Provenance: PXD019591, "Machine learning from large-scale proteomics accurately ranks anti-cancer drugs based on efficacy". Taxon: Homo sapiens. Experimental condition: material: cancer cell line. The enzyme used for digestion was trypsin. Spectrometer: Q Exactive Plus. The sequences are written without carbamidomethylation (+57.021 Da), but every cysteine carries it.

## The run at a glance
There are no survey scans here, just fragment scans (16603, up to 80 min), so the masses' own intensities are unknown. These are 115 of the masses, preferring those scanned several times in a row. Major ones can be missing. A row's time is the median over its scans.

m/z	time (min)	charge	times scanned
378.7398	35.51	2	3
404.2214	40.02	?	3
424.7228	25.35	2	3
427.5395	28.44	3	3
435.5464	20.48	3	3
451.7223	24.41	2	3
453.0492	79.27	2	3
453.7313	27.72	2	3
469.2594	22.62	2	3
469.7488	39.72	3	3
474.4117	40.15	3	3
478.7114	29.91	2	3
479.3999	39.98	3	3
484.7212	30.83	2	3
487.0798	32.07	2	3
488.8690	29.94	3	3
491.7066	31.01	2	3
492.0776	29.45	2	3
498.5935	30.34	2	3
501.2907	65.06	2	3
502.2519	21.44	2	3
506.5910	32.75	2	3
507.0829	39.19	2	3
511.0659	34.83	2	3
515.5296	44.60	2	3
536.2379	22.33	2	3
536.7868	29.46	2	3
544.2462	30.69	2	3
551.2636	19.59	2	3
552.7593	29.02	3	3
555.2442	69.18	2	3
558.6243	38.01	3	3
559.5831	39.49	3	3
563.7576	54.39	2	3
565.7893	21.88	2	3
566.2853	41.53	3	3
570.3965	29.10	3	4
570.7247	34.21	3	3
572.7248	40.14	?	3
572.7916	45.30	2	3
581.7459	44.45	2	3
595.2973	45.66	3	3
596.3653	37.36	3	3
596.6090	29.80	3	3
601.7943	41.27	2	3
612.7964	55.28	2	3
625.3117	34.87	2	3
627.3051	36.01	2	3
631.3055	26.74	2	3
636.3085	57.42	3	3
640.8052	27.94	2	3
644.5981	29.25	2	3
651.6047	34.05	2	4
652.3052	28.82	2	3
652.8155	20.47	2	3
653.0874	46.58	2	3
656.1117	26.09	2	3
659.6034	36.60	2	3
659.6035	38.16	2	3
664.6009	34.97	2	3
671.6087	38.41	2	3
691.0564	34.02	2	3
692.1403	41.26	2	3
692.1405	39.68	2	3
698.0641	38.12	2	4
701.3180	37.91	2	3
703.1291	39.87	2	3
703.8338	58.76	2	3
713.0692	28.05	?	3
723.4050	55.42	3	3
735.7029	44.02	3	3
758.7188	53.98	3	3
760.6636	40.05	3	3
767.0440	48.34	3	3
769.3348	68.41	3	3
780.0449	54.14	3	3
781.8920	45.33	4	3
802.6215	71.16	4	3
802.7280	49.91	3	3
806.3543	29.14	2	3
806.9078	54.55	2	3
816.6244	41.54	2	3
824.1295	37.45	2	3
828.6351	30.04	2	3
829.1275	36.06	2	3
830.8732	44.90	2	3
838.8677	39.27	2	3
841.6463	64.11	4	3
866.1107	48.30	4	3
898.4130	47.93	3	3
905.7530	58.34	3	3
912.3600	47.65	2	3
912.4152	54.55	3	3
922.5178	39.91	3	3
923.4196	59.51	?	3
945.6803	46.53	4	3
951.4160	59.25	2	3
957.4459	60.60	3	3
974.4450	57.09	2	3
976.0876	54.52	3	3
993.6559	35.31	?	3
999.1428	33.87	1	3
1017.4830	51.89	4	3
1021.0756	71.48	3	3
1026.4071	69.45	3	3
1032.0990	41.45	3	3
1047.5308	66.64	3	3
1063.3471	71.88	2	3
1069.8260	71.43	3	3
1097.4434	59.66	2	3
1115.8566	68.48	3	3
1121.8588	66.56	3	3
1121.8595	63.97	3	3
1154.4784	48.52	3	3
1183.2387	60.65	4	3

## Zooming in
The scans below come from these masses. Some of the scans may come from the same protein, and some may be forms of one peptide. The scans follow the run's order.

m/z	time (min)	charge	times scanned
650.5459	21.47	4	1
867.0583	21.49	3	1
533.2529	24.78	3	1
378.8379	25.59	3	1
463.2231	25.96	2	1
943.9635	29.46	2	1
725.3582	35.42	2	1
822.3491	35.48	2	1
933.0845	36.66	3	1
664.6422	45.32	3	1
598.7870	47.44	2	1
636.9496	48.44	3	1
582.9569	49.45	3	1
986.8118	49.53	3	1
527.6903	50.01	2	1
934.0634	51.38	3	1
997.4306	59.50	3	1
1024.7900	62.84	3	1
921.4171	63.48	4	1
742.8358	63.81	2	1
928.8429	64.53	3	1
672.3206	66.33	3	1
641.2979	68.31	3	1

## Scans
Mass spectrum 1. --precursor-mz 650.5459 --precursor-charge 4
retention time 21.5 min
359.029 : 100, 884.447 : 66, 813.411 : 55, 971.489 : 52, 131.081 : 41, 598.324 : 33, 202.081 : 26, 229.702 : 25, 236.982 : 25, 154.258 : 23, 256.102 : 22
Peaks accounted for:
* 598.324 = y5
* 813.411 = y7
* 884.447 = y8
* 971.489 = y9
* 131.081 = a2
* 202.081 = internal SN
Top candidate: ASNTST[Phospho]PTKGNTETSASASQTNHVK [less likely]; alternatively AS[Phospho]NTSTPTKGNTETSASASQTNHVK [less likely]; alternatively ASNTS[Phospho]TPTKGNTETSASASQTNHVK [less likely]; alternatively ASNTSTPTKGNT[Phospho]ETSASASQTNHVK [less likely]
These differ only in where the modification sits.
From: Cyclin-dependent kinase 13 (CDK13, Q14004), if the peptide is right

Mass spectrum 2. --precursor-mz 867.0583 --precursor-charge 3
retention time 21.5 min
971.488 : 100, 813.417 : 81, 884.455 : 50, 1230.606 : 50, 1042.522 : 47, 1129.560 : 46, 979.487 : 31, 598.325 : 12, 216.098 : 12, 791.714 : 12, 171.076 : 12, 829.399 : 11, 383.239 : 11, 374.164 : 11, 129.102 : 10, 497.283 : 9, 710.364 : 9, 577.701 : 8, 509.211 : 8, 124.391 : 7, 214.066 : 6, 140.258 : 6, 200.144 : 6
Peaks accounted for:
* 383.239 = y3
* 497.283 = y4
* 598.325 = y5
* 813.417 = y7
* 884.455 = y8
* 971.488 = y9
* 1042.522 = y10
* 1129.560 = y11
* 1230.606 = y12
* 979.487 = y19++
* 374.164 = b4
* 129.102 = y1-H2O
* 216.098 = internal NT
Top candidate: ASNTST[Phospho]PTKGNTETSASASQTNHVK [about even]; alternatively ASNTS[Phospho]TPTKGNTETSASASQTNHVK [less likely]; alternatively AS[Phospho]NTSTPTKGNTETSASASQTNHVK [less likely]; alternatively ASNT[Phospho]STPTKGNTETSASASQTNHVK [less likely]
These differ only in where the modification sits.
From: Cyclin-dependent kinase 13 (CDK13, Q14004)

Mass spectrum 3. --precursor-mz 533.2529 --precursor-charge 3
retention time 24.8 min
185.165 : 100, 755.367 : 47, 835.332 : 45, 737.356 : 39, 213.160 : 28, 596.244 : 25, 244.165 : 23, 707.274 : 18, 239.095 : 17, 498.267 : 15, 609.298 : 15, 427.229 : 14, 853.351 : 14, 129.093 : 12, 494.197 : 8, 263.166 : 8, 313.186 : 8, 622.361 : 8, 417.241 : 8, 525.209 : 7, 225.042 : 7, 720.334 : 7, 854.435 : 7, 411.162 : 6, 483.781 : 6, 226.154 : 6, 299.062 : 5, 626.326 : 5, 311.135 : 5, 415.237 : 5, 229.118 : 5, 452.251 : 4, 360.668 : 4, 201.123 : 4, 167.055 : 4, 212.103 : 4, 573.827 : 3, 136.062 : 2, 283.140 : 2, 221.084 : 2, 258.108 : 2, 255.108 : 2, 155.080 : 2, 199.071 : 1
Peaks accounted for: -
Top candidate: none found

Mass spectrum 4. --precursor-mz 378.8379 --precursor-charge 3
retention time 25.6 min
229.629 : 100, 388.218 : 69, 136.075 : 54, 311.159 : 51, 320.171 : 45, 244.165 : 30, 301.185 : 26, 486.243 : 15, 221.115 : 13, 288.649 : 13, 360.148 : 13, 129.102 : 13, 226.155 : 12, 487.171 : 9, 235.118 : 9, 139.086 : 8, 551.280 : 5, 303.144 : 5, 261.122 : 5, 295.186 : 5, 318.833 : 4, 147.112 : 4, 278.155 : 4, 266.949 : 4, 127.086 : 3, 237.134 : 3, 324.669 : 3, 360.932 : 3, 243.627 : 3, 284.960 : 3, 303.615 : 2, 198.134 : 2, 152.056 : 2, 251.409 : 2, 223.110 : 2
Peaks accounted for:
* 147.112 = y1
* 244.165 = y2
* 301.185 = y3
* 388.218 = y4
* 551.280 = y5
* 324.669 = y6++
* 320.171 = b2
* 487.171 = b3
* 129.102 = y1-H2O
* 226.155 = y2-H2O
* 303.144 = b2-NH3
* 486.243 = b4-H3PO4
* 243.627 = b4-H3PO4++
* 261.122 = internal PY
* 136.075 = immonium Y
Top candidate: YRS[Phospho]PYSGPK [almost certain]
From: RNA-binding protein 39 (RBM39, Q14498)

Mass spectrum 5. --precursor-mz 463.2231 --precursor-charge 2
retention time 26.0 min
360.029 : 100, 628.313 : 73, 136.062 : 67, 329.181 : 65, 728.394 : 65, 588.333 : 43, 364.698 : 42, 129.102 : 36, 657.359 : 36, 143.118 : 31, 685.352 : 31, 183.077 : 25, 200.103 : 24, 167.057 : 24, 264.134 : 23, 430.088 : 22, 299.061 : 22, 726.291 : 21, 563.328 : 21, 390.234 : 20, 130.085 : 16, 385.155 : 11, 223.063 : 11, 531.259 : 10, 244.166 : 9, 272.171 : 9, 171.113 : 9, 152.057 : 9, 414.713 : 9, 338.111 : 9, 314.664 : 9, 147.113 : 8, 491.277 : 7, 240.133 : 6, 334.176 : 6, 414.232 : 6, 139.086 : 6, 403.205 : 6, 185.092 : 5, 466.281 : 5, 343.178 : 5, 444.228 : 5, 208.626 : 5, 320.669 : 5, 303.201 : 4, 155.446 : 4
Peaks accounted for:
* 147.113 = y1
* 303.201 = y3
* 390.234 = y4
* 491.277 = y5
* 588.333 = y6
* 171.113 = b2
* 338.111 = b3
* 129.102 = y1-H2O
* 130.085 = y1-NH3
* 657.359 = y7-H3PO4
* 329.181 = y7-H3PO4++
* 728.394 = y8-H3PO4
* 364.698 = y8-H3PO4++
* 240.133 = b3-H3PO4
* 143.118 = a2
* 414.232 = parent-H3PO4++
Top candidate: VAS[Phospho]PTSGVK [almost certain]
From: Insulin receptor substrate 2 (IRS2, Q9Y4H2)

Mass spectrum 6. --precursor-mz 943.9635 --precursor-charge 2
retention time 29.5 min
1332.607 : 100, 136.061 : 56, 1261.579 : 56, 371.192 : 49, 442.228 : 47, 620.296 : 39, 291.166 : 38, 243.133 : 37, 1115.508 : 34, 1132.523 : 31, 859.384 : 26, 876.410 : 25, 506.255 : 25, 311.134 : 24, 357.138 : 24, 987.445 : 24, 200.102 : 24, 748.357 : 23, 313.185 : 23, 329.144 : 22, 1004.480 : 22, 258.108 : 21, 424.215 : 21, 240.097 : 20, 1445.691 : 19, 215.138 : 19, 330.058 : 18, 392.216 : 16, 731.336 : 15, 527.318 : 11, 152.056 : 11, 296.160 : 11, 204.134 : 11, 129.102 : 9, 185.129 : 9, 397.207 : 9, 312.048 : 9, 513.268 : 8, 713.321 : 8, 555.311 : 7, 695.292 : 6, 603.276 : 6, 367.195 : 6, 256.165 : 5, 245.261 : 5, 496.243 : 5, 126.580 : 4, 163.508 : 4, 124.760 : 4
Peaks accounted for:
* 204.134 = y2
* 291.166 = y3
* 392.216 = y4
* 506.255 = y5
* 620.296 = y6
* 748.357 = y7
* 876.410 = y8
* 1004.480 = y9
* 1132.523 = y10
* 1261.579 = y11
* 1332.607 = y12
* 1445.691 = y13
* 243.133 = b2
* 371.192 = b3
* 442.228 = b4
* 555.311 = b5
* 129.102 = y1-H2O
* 603.276 = y6-NH3
* 731.336 = y7-NH3
* 859.384 = y8-NH3
* 987.445 = y9-NH3
* 1115.508 = y10-NH3
* 424.215 = b4-H2O
* 215.138 = a2
* 527.318 = a5
* 185.129 = internal AL
* 200.102 = internal QA
* 256.165 = internal ALA
* 258.108 = internal Q[Deamidated]Q
* 313.185 = internal QAL
* 329.144 = internal Q[Deamidated]QA
Top candidate: LQ[Deamidated]QALAEQQQQNNTSGK [almost certain]
From: Mediator of RNA polymerase II transcription subunit 31 (MED31, Q9Y3C7)

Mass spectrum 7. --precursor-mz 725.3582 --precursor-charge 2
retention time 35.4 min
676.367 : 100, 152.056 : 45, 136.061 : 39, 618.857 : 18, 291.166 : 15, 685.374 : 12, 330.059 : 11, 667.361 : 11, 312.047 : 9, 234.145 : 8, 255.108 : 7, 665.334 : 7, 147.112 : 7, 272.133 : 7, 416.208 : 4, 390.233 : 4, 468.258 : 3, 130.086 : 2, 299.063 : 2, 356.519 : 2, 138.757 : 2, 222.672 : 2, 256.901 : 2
Peaks accounted for:
* 147.112 = y1
* 234.145 = y2
* 291.166 = y3
* 390.233 = y4
* 272.133 = b2
* 468.258 = b4
* 130.086 = y1-NH3
* 618.857 = y12-H3PO4++
* 255.108 = b2-NH3
* 665.334 = b6-H3PO4
* 676.367 = parent-H3PO4++
Top candidate: DRPVS[Phospho]QPSLVGSK [highly likely]; alternatively DRPVSQPS[Phospho]LVGSK [less likely]
These differ only in where the modification sits.
From: Serine/threonine-protein kinase WNK1 (WNK1, Q9H4A3)

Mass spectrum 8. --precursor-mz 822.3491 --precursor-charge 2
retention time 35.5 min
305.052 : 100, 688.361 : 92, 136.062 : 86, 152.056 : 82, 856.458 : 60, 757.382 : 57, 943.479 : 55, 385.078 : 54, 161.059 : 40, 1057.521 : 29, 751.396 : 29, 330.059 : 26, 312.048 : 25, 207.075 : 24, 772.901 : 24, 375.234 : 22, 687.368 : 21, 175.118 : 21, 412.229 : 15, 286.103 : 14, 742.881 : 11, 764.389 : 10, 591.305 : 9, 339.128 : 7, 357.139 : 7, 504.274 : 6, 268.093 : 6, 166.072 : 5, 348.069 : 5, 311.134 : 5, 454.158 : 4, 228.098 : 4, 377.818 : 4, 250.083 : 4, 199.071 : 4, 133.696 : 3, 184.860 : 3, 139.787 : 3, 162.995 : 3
Peaks accounted for:
* 175.118 = y1
* 375.234 = y3
* 504.274 = y4
* 591.305 = y5
* 688.361 = y6
* 757.382 = y7-H3PO4
* 943.479 = y9-H3PO4
* 1057.521 = y10-H3PO4
* 199.071 = b2-H2O
* 286.103 = b3-H2O
* 357.139 = b4-H2O
Top candidate: ESSANNSVS[Phospho]PSESLR [almost certain]
From: Transducin-like enhancer protein 3 (TLE3, Q04726)

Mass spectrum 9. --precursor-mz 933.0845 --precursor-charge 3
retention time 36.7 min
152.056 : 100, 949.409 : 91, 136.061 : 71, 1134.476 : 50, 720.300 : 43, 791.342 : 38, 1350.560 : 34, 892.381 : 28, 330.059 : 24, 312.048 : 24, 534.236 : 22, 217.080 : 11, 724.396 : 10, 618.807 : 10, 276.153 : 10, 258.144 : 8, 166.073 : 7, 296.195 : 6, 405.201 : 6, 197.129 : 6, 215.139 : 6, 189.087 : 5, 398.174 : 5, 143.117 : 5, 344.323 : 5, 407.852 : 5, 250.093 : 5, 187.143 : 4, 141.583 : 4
Peaks accounted for:
* 276.153 = y2
* 405.201 = y3
* 534.236 = y4
* 720.300 = y6
* 791.342 = y7
* 892.381 = y8
* 949.409 = y9
* 1134.476 = y11
* 1350.560 = y13
* 215.139 = b2
* 258.144 = y2-H2O
* 197.129 = b2-H2O
* 296.195 = b3-H2O
* 618.807 = b12-H3PO4++
* 187.143 = a2
* 189.087 = internal SE-CO
* 217.080 = internal SE
Top candidate: LTVENS[Phospho]PKQEAGISEGQGTAGEEEEK [highly likely]
From: Density-regulated protein (DENR, O43583)

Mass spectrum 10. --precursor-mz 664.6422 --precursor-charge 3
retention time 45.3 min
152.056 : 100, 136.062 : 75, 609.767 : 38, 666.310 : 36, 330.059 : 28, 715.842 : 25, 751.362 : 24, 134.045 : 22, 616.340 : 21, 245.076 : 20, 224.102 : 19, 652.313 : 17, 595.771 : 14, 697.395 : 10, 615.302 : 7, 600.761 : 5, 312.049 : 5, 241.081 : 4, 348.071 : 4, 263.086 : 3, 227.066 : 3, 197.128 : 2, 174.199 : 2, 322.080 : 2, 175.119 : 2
Peaks accounted for: -
Top candidate: unassigned

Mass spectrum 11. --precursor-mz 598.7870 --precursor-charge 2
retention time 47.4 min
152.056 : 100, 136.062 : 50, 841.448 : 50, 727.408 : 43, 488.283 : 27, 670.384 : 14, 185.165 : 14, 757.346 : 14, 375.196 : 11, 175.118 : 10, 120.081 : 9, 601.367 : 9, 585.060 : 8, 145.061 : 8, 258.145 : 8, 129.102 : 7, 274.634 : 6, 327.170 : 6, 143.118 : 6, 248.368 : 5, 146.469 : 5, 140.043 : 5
Peaks accounted for:
* 175.118 = y1
* 375.196 = y3
* 488.283 = y4
* 601.367 = y5
* 145.061 = b2
* 258.145 = b3
* 670.384 = y6-H3PO4
* 727.408 = y7-H3PO4
* 841.448 = y8-H3PO4
Top candidate: SGLNGS[Phospho]ILAER [almost certain]
From: Centromere protein N (CENPN, Q96H22)

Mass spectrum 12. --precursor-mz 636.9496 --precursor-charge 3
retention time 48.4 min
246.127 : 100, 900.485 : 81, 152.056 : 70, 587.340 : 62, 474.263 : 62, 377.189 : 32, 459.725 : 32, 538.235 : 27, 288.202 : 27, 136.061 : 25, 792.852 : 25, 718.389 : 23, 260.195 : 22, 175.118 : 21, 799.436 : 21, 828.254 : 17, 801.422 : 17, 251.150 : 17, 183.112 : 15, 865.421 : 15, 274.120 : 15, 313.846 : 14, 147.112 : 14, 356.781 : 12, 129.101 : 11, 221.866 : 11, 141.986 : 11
Peaks accounted for:
* 175.118 = y1
* 288.202 = y2
* 474.263 = y4
* 587.340 = y5
* 718.389 = y6
* 865.421 = y7
* 251.150 = b2
* 801.422 = y7-CH4SO
Top candidate: HLQQGSES[Phospho]PM[Oxidation]MIGELR [more likely than not]; alternatively HLQQGS[Phospho]ESPM[Oxidation]MIGELR [less likely]
These differ only in where the modification sits.
From: Ubiquitin carboxyl-terminal hydrolase 24 (USP24, Q9UPU5)

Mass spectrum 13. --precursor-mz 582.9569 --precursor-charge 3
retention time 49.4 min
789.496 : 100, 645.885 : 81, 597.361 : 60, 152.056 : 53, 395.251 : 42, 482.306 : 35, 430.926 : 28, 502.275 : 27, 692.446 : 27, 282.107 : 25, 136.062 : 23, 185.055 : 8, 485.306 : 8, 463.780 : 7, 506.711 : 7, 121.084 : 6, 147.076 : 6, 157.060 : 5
Peaks accounted for:
* 482.306 = y4
* 692.446 = y6
* 789.496 = y7
* 395.251 = y7++
* 463.780 = y8++
* 597.361 = y11++
* 645.885 = y12++
* 157.060 = b2-H3PO4
* 502.275 = internal PPAVH
Top candidate: SS[Phospho]SDPPAVHPPLPPLR [about even]; alternatively S[Phospho]SSDPPAVHPPLPPLR [less likely]; alternatively SSS[Phospho]DPPAVHPPLPPLR [less likely]
These differ only in where the modification sits.
From: Arf-GAP with SH3 domain, ANK repeat and PH domain-containing protein 2 (ASAP2, O43150)

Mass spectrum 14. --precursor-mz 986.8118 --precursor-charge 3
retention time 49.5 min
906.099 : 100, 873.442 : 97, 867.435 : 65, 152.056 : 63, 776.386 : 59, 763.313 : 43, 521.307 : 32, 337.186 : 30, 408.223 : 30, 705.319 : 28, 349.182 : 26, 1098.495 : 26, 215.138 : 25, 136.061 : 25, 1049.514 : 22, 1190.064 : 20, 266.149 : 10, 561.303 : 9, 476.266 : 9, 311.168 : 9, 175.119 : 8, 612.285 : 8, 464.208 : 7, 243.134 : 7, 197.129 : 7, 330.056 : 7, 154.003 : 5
Peaks accounted for:
* 175.119 = y1
* 349.182 = y3
* 464.208 = y4
* 776.386 = y7
* 763.313 = y14++
* 1098.495 = y22++
* 906.099 = y28+++
* 243.134 = b2
* 1049.514 = y22-H3PO4++
* 561.303 = b6-H2O
* 215.138 = a2
* 266.149 = internal PPA
* 311.168 = internal PAAA
* 337.186 = internal PPAA
* 408.223 = internal PPAAA
* 521.307 = internal PPAAAI
Top candidate: ELPPAAAIGATSLVAAPHSSSSS[Phospho]PSKDSSR [less likely]; alternatively ELPPAAAIGATSLVAAPHSSS[Phospho]SSPSKDSSR [less likely]; alternatively ELPPAAAIGATSLVAAPHS[Phospho]SSSSPSKDSSR [less likely]; alternatively ELPPAAAIGATSLVAAPHSS[Phospho]SSSPSKDSSR [less likely]
These differ only in where the modification sits.
From: GTPase-activating protein and VPS9 domain-containing protein 1 (GAPVD1, Q14C86), if the peptide is right

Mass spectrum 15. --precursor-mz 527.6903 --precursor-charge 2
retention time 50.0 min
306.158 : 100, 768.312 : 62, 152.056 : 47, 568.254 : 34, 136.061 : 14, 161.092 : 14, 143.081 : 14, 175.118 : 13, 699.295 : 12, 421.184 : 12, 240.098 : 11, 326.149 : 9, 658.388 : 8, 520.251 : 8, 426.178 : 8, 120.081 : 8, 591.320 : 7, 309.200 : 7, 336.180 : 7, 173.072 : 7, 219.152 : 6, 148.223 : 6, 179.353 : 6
Peaks accounted for:
* 175.118 = y1
* 306.158 = y2
* 421.184 = y3
* 568.254 = y4
* 699.295 = y5
* 768.312 = y6-H3PO4
* 161.092 = a2
* 120.081 = immonium F
Top candidate: STS[Phospho]MFDMR [highly likely]
From: LIM and calponin homology domains-containing protein 1 (LIMCH1, Q9UPQ0)

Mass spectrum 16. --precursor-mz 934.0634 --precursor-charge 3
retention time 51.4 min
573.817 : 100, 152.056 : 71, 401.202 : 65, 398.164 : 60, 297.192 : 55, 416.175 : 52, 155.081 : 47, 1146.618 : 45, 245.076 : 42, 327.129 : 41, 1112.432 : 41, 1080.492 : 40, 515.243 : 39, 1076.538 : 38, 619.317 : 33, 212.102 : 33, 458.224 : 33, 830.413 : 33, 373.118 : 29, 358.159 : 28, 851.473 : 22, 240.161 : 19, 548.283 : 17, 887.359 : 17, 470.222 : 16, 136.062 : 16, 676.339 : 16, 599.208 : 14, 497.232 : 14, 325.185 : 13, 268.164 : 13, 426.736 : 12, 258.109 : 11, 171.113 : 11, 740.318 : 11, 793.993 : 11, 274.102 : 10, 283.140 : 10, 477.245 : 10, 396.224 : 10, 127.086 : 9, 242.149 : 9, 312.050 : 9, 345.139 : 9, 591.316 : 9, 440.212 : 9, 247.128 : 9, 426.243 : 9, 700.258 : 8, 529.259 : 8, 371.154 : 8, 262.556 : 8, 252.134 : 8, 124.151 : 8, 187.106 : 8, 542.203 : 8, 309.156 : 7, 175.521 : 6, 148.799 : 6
Peaks accounted for:
* 247.128 = y2
* 401.202 = y4
* 458.224 = y5
* 529.259 = y6
* 1076.538 = y13
* 187.106 = b2
* 515.243 = b6
* 887.359 = b9
* 440.212 = y5-H2O
* 497.232 = b6-H2O
Top candidate: VSADAAPDCPETSNQT[Phospho]PPGPGAAAGPGID [about even]; alternatively VSADAAPDCPETS[Phospho]NQTPPGPGAAAGPGID [less likely]; alternatively VSADAAPDCPET[Phospho]SNQTPPGPGAAAGPGID [less likely]
These differ only in where the modification sits.
From: tRNA (guanine(26)-N(2))-dimethyltransferase (TRMT1, Q9NXH9)

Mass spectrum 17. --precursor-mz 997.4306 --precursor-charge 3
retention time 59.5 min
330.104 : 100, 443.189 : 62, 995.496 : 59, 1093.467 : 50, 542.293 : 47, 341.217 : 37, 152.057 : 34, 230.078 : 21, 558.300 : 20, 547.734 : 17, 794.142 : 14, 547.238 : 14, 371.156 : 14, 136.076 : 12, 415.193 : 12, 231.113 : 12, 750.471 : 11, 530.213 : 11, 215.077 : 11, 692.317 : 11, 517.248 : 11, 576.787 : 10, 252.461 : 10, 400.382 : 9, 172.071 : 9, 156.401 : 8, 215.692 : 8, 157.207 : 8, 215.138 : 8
Peaks accounted for:
* 558.300 = y6
* 1093.467 = y11
* 547.238 = y11++
* 215.138 = b2
* 995.496 = y11-H3PO4
* 371.156 = internal PTGD
* 136.076 = immonium Y
Top candidate: TISIDENMEPSPTGDFYPSPSS[Phospho]PAAGSR [less likely]; alternatively TISIDENMEPSPTGDFYPS[Phospho]PSSPAAGSR [less likely]; alternatively TISIDENMEPSPTGDFYPSPS[Phospho]SPAAGSR [less likely]
These differ only in where the modification sits.
From: Nuclear factor 1 B-type (NFIB, O00712), if the peptide is right

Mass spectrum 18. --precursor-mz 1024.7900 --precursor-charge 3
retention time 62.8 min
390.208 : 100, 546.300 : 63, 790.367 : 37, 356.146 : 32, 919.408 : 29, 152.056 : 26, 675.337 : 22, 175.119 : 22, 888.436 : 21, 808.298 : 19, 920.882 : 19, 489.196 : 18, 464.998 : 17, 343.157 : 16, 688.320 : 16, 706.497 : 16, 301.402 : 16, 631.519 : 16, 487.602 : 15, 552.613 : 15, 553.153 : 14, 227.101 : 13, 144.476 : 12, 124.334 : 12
Peaks accounted for:
* 175.119 = y1
* 390.208 = y3
* 546.300 = y5
* 675.337 = y6
* 790.367 = y7
* 919.408 = y8
* 888.436 = b8-H3PO4
* 227.101 = internal PE
* 356.146 = internal PEE
Top candidate: VLDNYLTS[Phospho]PLPEEVDETSAEDEGVSQR [less likely]; alternatively VLDNYLTSPLPEEVDETS[Phospho]AEDEGVSQR [less likely]; alternatively VLDNYLTSPLPEEVDET[Phospho]SAEDEGVSQR [less likely]; alternatively VLDNYLT[Phospho]SPLPEEVDETSAEDEGVSQR [less likely]
These differ only in where the modification sits.
From: Chloride intracellular channel protein 1 (CLIC1, O00299)

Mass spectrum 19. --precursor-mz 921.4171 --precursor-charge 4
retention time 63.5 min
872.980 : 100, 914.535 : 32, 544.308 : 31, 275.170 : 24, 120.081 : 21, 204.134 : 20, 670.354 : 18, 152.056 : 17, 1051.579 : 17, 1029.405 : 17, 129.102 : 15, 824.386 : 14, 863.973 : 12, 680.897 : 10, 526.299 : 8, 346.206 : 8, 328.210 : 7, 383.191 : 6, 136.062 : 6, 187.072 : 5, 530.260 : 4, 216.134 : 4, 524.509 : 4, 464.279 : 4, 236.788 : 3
Peaks accounted for:
* 204.134 = y2
* 275.170 = y3
* 346.206 = y4
* 544.308 = y6
* 1029.405 = y10
* 187.072 = b2
* 129.102 = y1-H2O
* 526.299 = y6-H2O
* 670.354 = y8-H3PO4
* 383.191 = b4-H2O
* 120.081 = immonium F
Top candidate: EGITGPPADSSKPIGPDDAIDALSSDFTCGS[Phospho]PTAAGK [about even]
From: Calpastatin (CAST, P20810), if the peptide is right

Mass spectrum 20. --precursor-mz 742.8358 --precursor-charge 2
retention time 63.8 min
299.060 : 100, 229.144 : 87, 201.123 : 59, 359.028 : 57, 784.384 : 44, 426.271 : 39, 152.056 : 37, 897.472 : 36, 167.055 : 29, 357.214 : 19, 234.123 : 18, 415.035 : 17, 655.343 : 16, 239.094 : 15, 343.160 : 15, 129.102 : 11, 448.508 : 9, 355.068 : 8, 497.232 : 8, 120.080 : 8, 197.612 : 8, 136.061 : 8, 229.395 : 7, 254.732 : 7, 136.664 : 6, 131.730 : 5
Peaks accounted for: -
Top candidate: not identified

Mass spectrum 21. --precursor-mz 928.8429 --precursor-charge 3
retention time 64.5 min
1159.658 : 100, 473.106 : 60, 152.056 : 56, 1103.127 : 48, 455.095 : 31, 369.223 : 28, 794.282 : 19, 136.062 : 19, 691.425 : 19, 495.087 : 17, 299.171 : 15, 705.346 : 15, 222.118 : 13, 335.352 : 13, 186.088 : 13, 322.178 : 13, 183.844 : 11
Peaks accounted for:
* 369.223 = y3
* 691.425 = y6
* 1159.658 = y11
* 186.088 = b2
* 299.171 = b3
Top candidate: NAISLPVIGGPQALT[Phospho]LPTAQAPPKPPR [less likely]; alternatively NAIS[Phospho]LPVIGGPQALTLPTAQAPPKPPR [less likely]
These differ only in where the modification sits.
From: Cdc42 effector protein 2 (CDC42EP2, O14613), if the peptide is right

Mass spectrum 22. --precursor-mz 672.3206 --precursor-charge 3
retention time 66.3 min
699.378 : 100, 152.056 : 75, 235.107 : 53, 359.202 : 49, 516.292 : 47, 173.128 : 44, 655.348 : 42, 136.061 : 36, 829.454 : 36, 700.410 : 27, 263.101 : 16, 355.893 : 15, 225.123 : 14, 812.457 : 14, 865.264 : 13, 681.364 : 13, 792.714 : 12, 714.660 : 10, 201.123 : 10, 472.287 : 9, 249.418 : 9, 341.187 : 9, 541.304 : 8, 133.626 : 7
Peaks accounted for:
* 359.202 = y3
* 472.287 = y4
* 263.101 = b2
* 341.187 = y3-H2O
* 541.304 = y5-H3PO4
* 699.378 = y7-H3PO4
* 812.457 = y8-H3PO4
* 235.107 = a2
Top candidate: DFLSNEASLGAIGTS[Phospho]LPSR [more likely than not]; alternatively DFLSNEASLGAIGT[Phospho]SLPSR [less likely]
These differ only in where the modification sits.
From: Ankyrin repeat and IBR domain-containing protein 1 (ANKIB1, Q9P2G1)

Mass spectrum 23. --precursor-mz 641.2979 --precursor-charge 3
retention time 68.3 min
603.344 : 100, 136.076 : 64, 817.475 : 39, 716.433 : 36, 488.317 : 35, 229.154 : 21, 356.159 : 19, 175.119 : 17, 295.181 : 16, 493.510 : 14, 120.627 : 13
Peaks accounted for:
* 175.119 = y1
* 488.317 = y4
* 603.344 = y5
* 716.433 = y6
* 817.475 = y7
* 136.076 = immonium Y
Top candidate: TS[Phospho]SIADEGTYTLDSILR [less likely]; alternatively TSS[Phospho]IADEGTYTLDSILR [less likely]; alternatively T[Phospho]SSIADEGTYTLDSILR [less likely]; alternatively TSSIADEGT[Phospho]YTLDSILR [less likely]
These differ only in where the modification sits.
From: Unconventional myosin-Va (MYO5A, Q9Y4I1)

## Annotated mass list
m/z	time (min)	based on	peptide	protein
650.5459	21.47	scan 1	ASNTST[Phospho]PTKGNTETSASASQTNHVK (only a guess)	CDK13, if the peptide is right
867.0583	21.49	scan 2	ASNTST[Phospho]PTKGNTETSASASQTNHVK (site uncertain)	CDK13
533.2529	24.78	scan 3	unknown	-
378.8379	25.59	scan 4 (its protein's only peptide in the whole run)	YRS[Phospho]PYSGPK	RBM39 (rests on one peptide)
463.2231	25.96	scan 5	VAS[Phospho]PTSGVK	IRS2
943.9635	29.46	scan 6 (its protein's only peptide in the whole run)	LQ[Deamidated]QALAEQQQQNNTSGK	MED31 (rests on one peptide)
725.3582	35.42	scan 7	DRPVS[Phospho]QPSLVGSK (site uncertain)	WNK1
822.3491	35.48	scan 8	ESSANNSVS[Phospho]PSESLR	TLE3
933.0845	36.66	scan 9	LTVENS[Phospho]PKQEAGISEGQGTAGEEEEK	DENR
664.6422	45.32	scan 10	unknown	-
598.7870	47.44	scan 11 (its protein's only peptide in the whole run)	SGLNGS[Phospho]ILAER	CENPN (rests on one peptide)
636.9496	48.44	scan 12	HLQQGSES[Phospho]PM[Oxidation]MIGELR (site uncertain)	USP24
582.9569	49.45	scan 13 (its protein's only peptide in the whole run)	SS[Phospho]SDPPAVHPPLPPLR (site uncertain)	ASAP2 (rests on one peptide)
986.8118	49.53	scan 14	ELPPAAAIGATSLVAAPHSSSSS[Phospho]PSKDSSR (only a guess)	GAPVD1, if the peptide is right
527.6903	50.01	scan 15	STS[Phospho]MFDMR	LIMCH1
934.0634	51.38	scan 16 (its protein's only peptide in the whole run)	VSADAAPDCPETSNQT[Phospho]PPGPGAAAGPGID (site uncertain)	TRMT1 (rests on one peptide)
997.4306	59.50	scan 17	TISIDENMEPSPTGDFYPSPSS[Phospho]PAAGSR (only a guess)	NFIB, if the peptide is right
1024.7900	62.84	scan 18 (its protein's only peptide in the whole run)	VLDNYLTS[Phospho]PLPEEVDETSAEDEGVSQR (site uncertain)	CLIC1 (rests on one peptide)
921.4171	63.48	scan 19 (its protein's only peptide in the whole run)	EGITGPPADSSKPIGPDDAIDALSSDFTCGS[Phospho]PTAAGK (uncertain)	CAST, if the peptide is right (rests on one peptide)
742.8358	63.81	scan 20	unknown	-
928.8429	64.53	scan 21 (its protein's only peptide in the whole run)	NAISLPVIGGPQALT[Phospho]LPTAQAPPKPPR (only a guess)	CDC42EP2, if the peptide is right (rests on one peptide)
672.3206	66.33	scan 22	DFLSNEASLGAIGTS[Phospho]LPSR (site uncertain)	ANKIB1
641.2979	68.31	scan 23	TS[Phospho]SIADEGTYTLDSILR (site uncertain)	MYO5A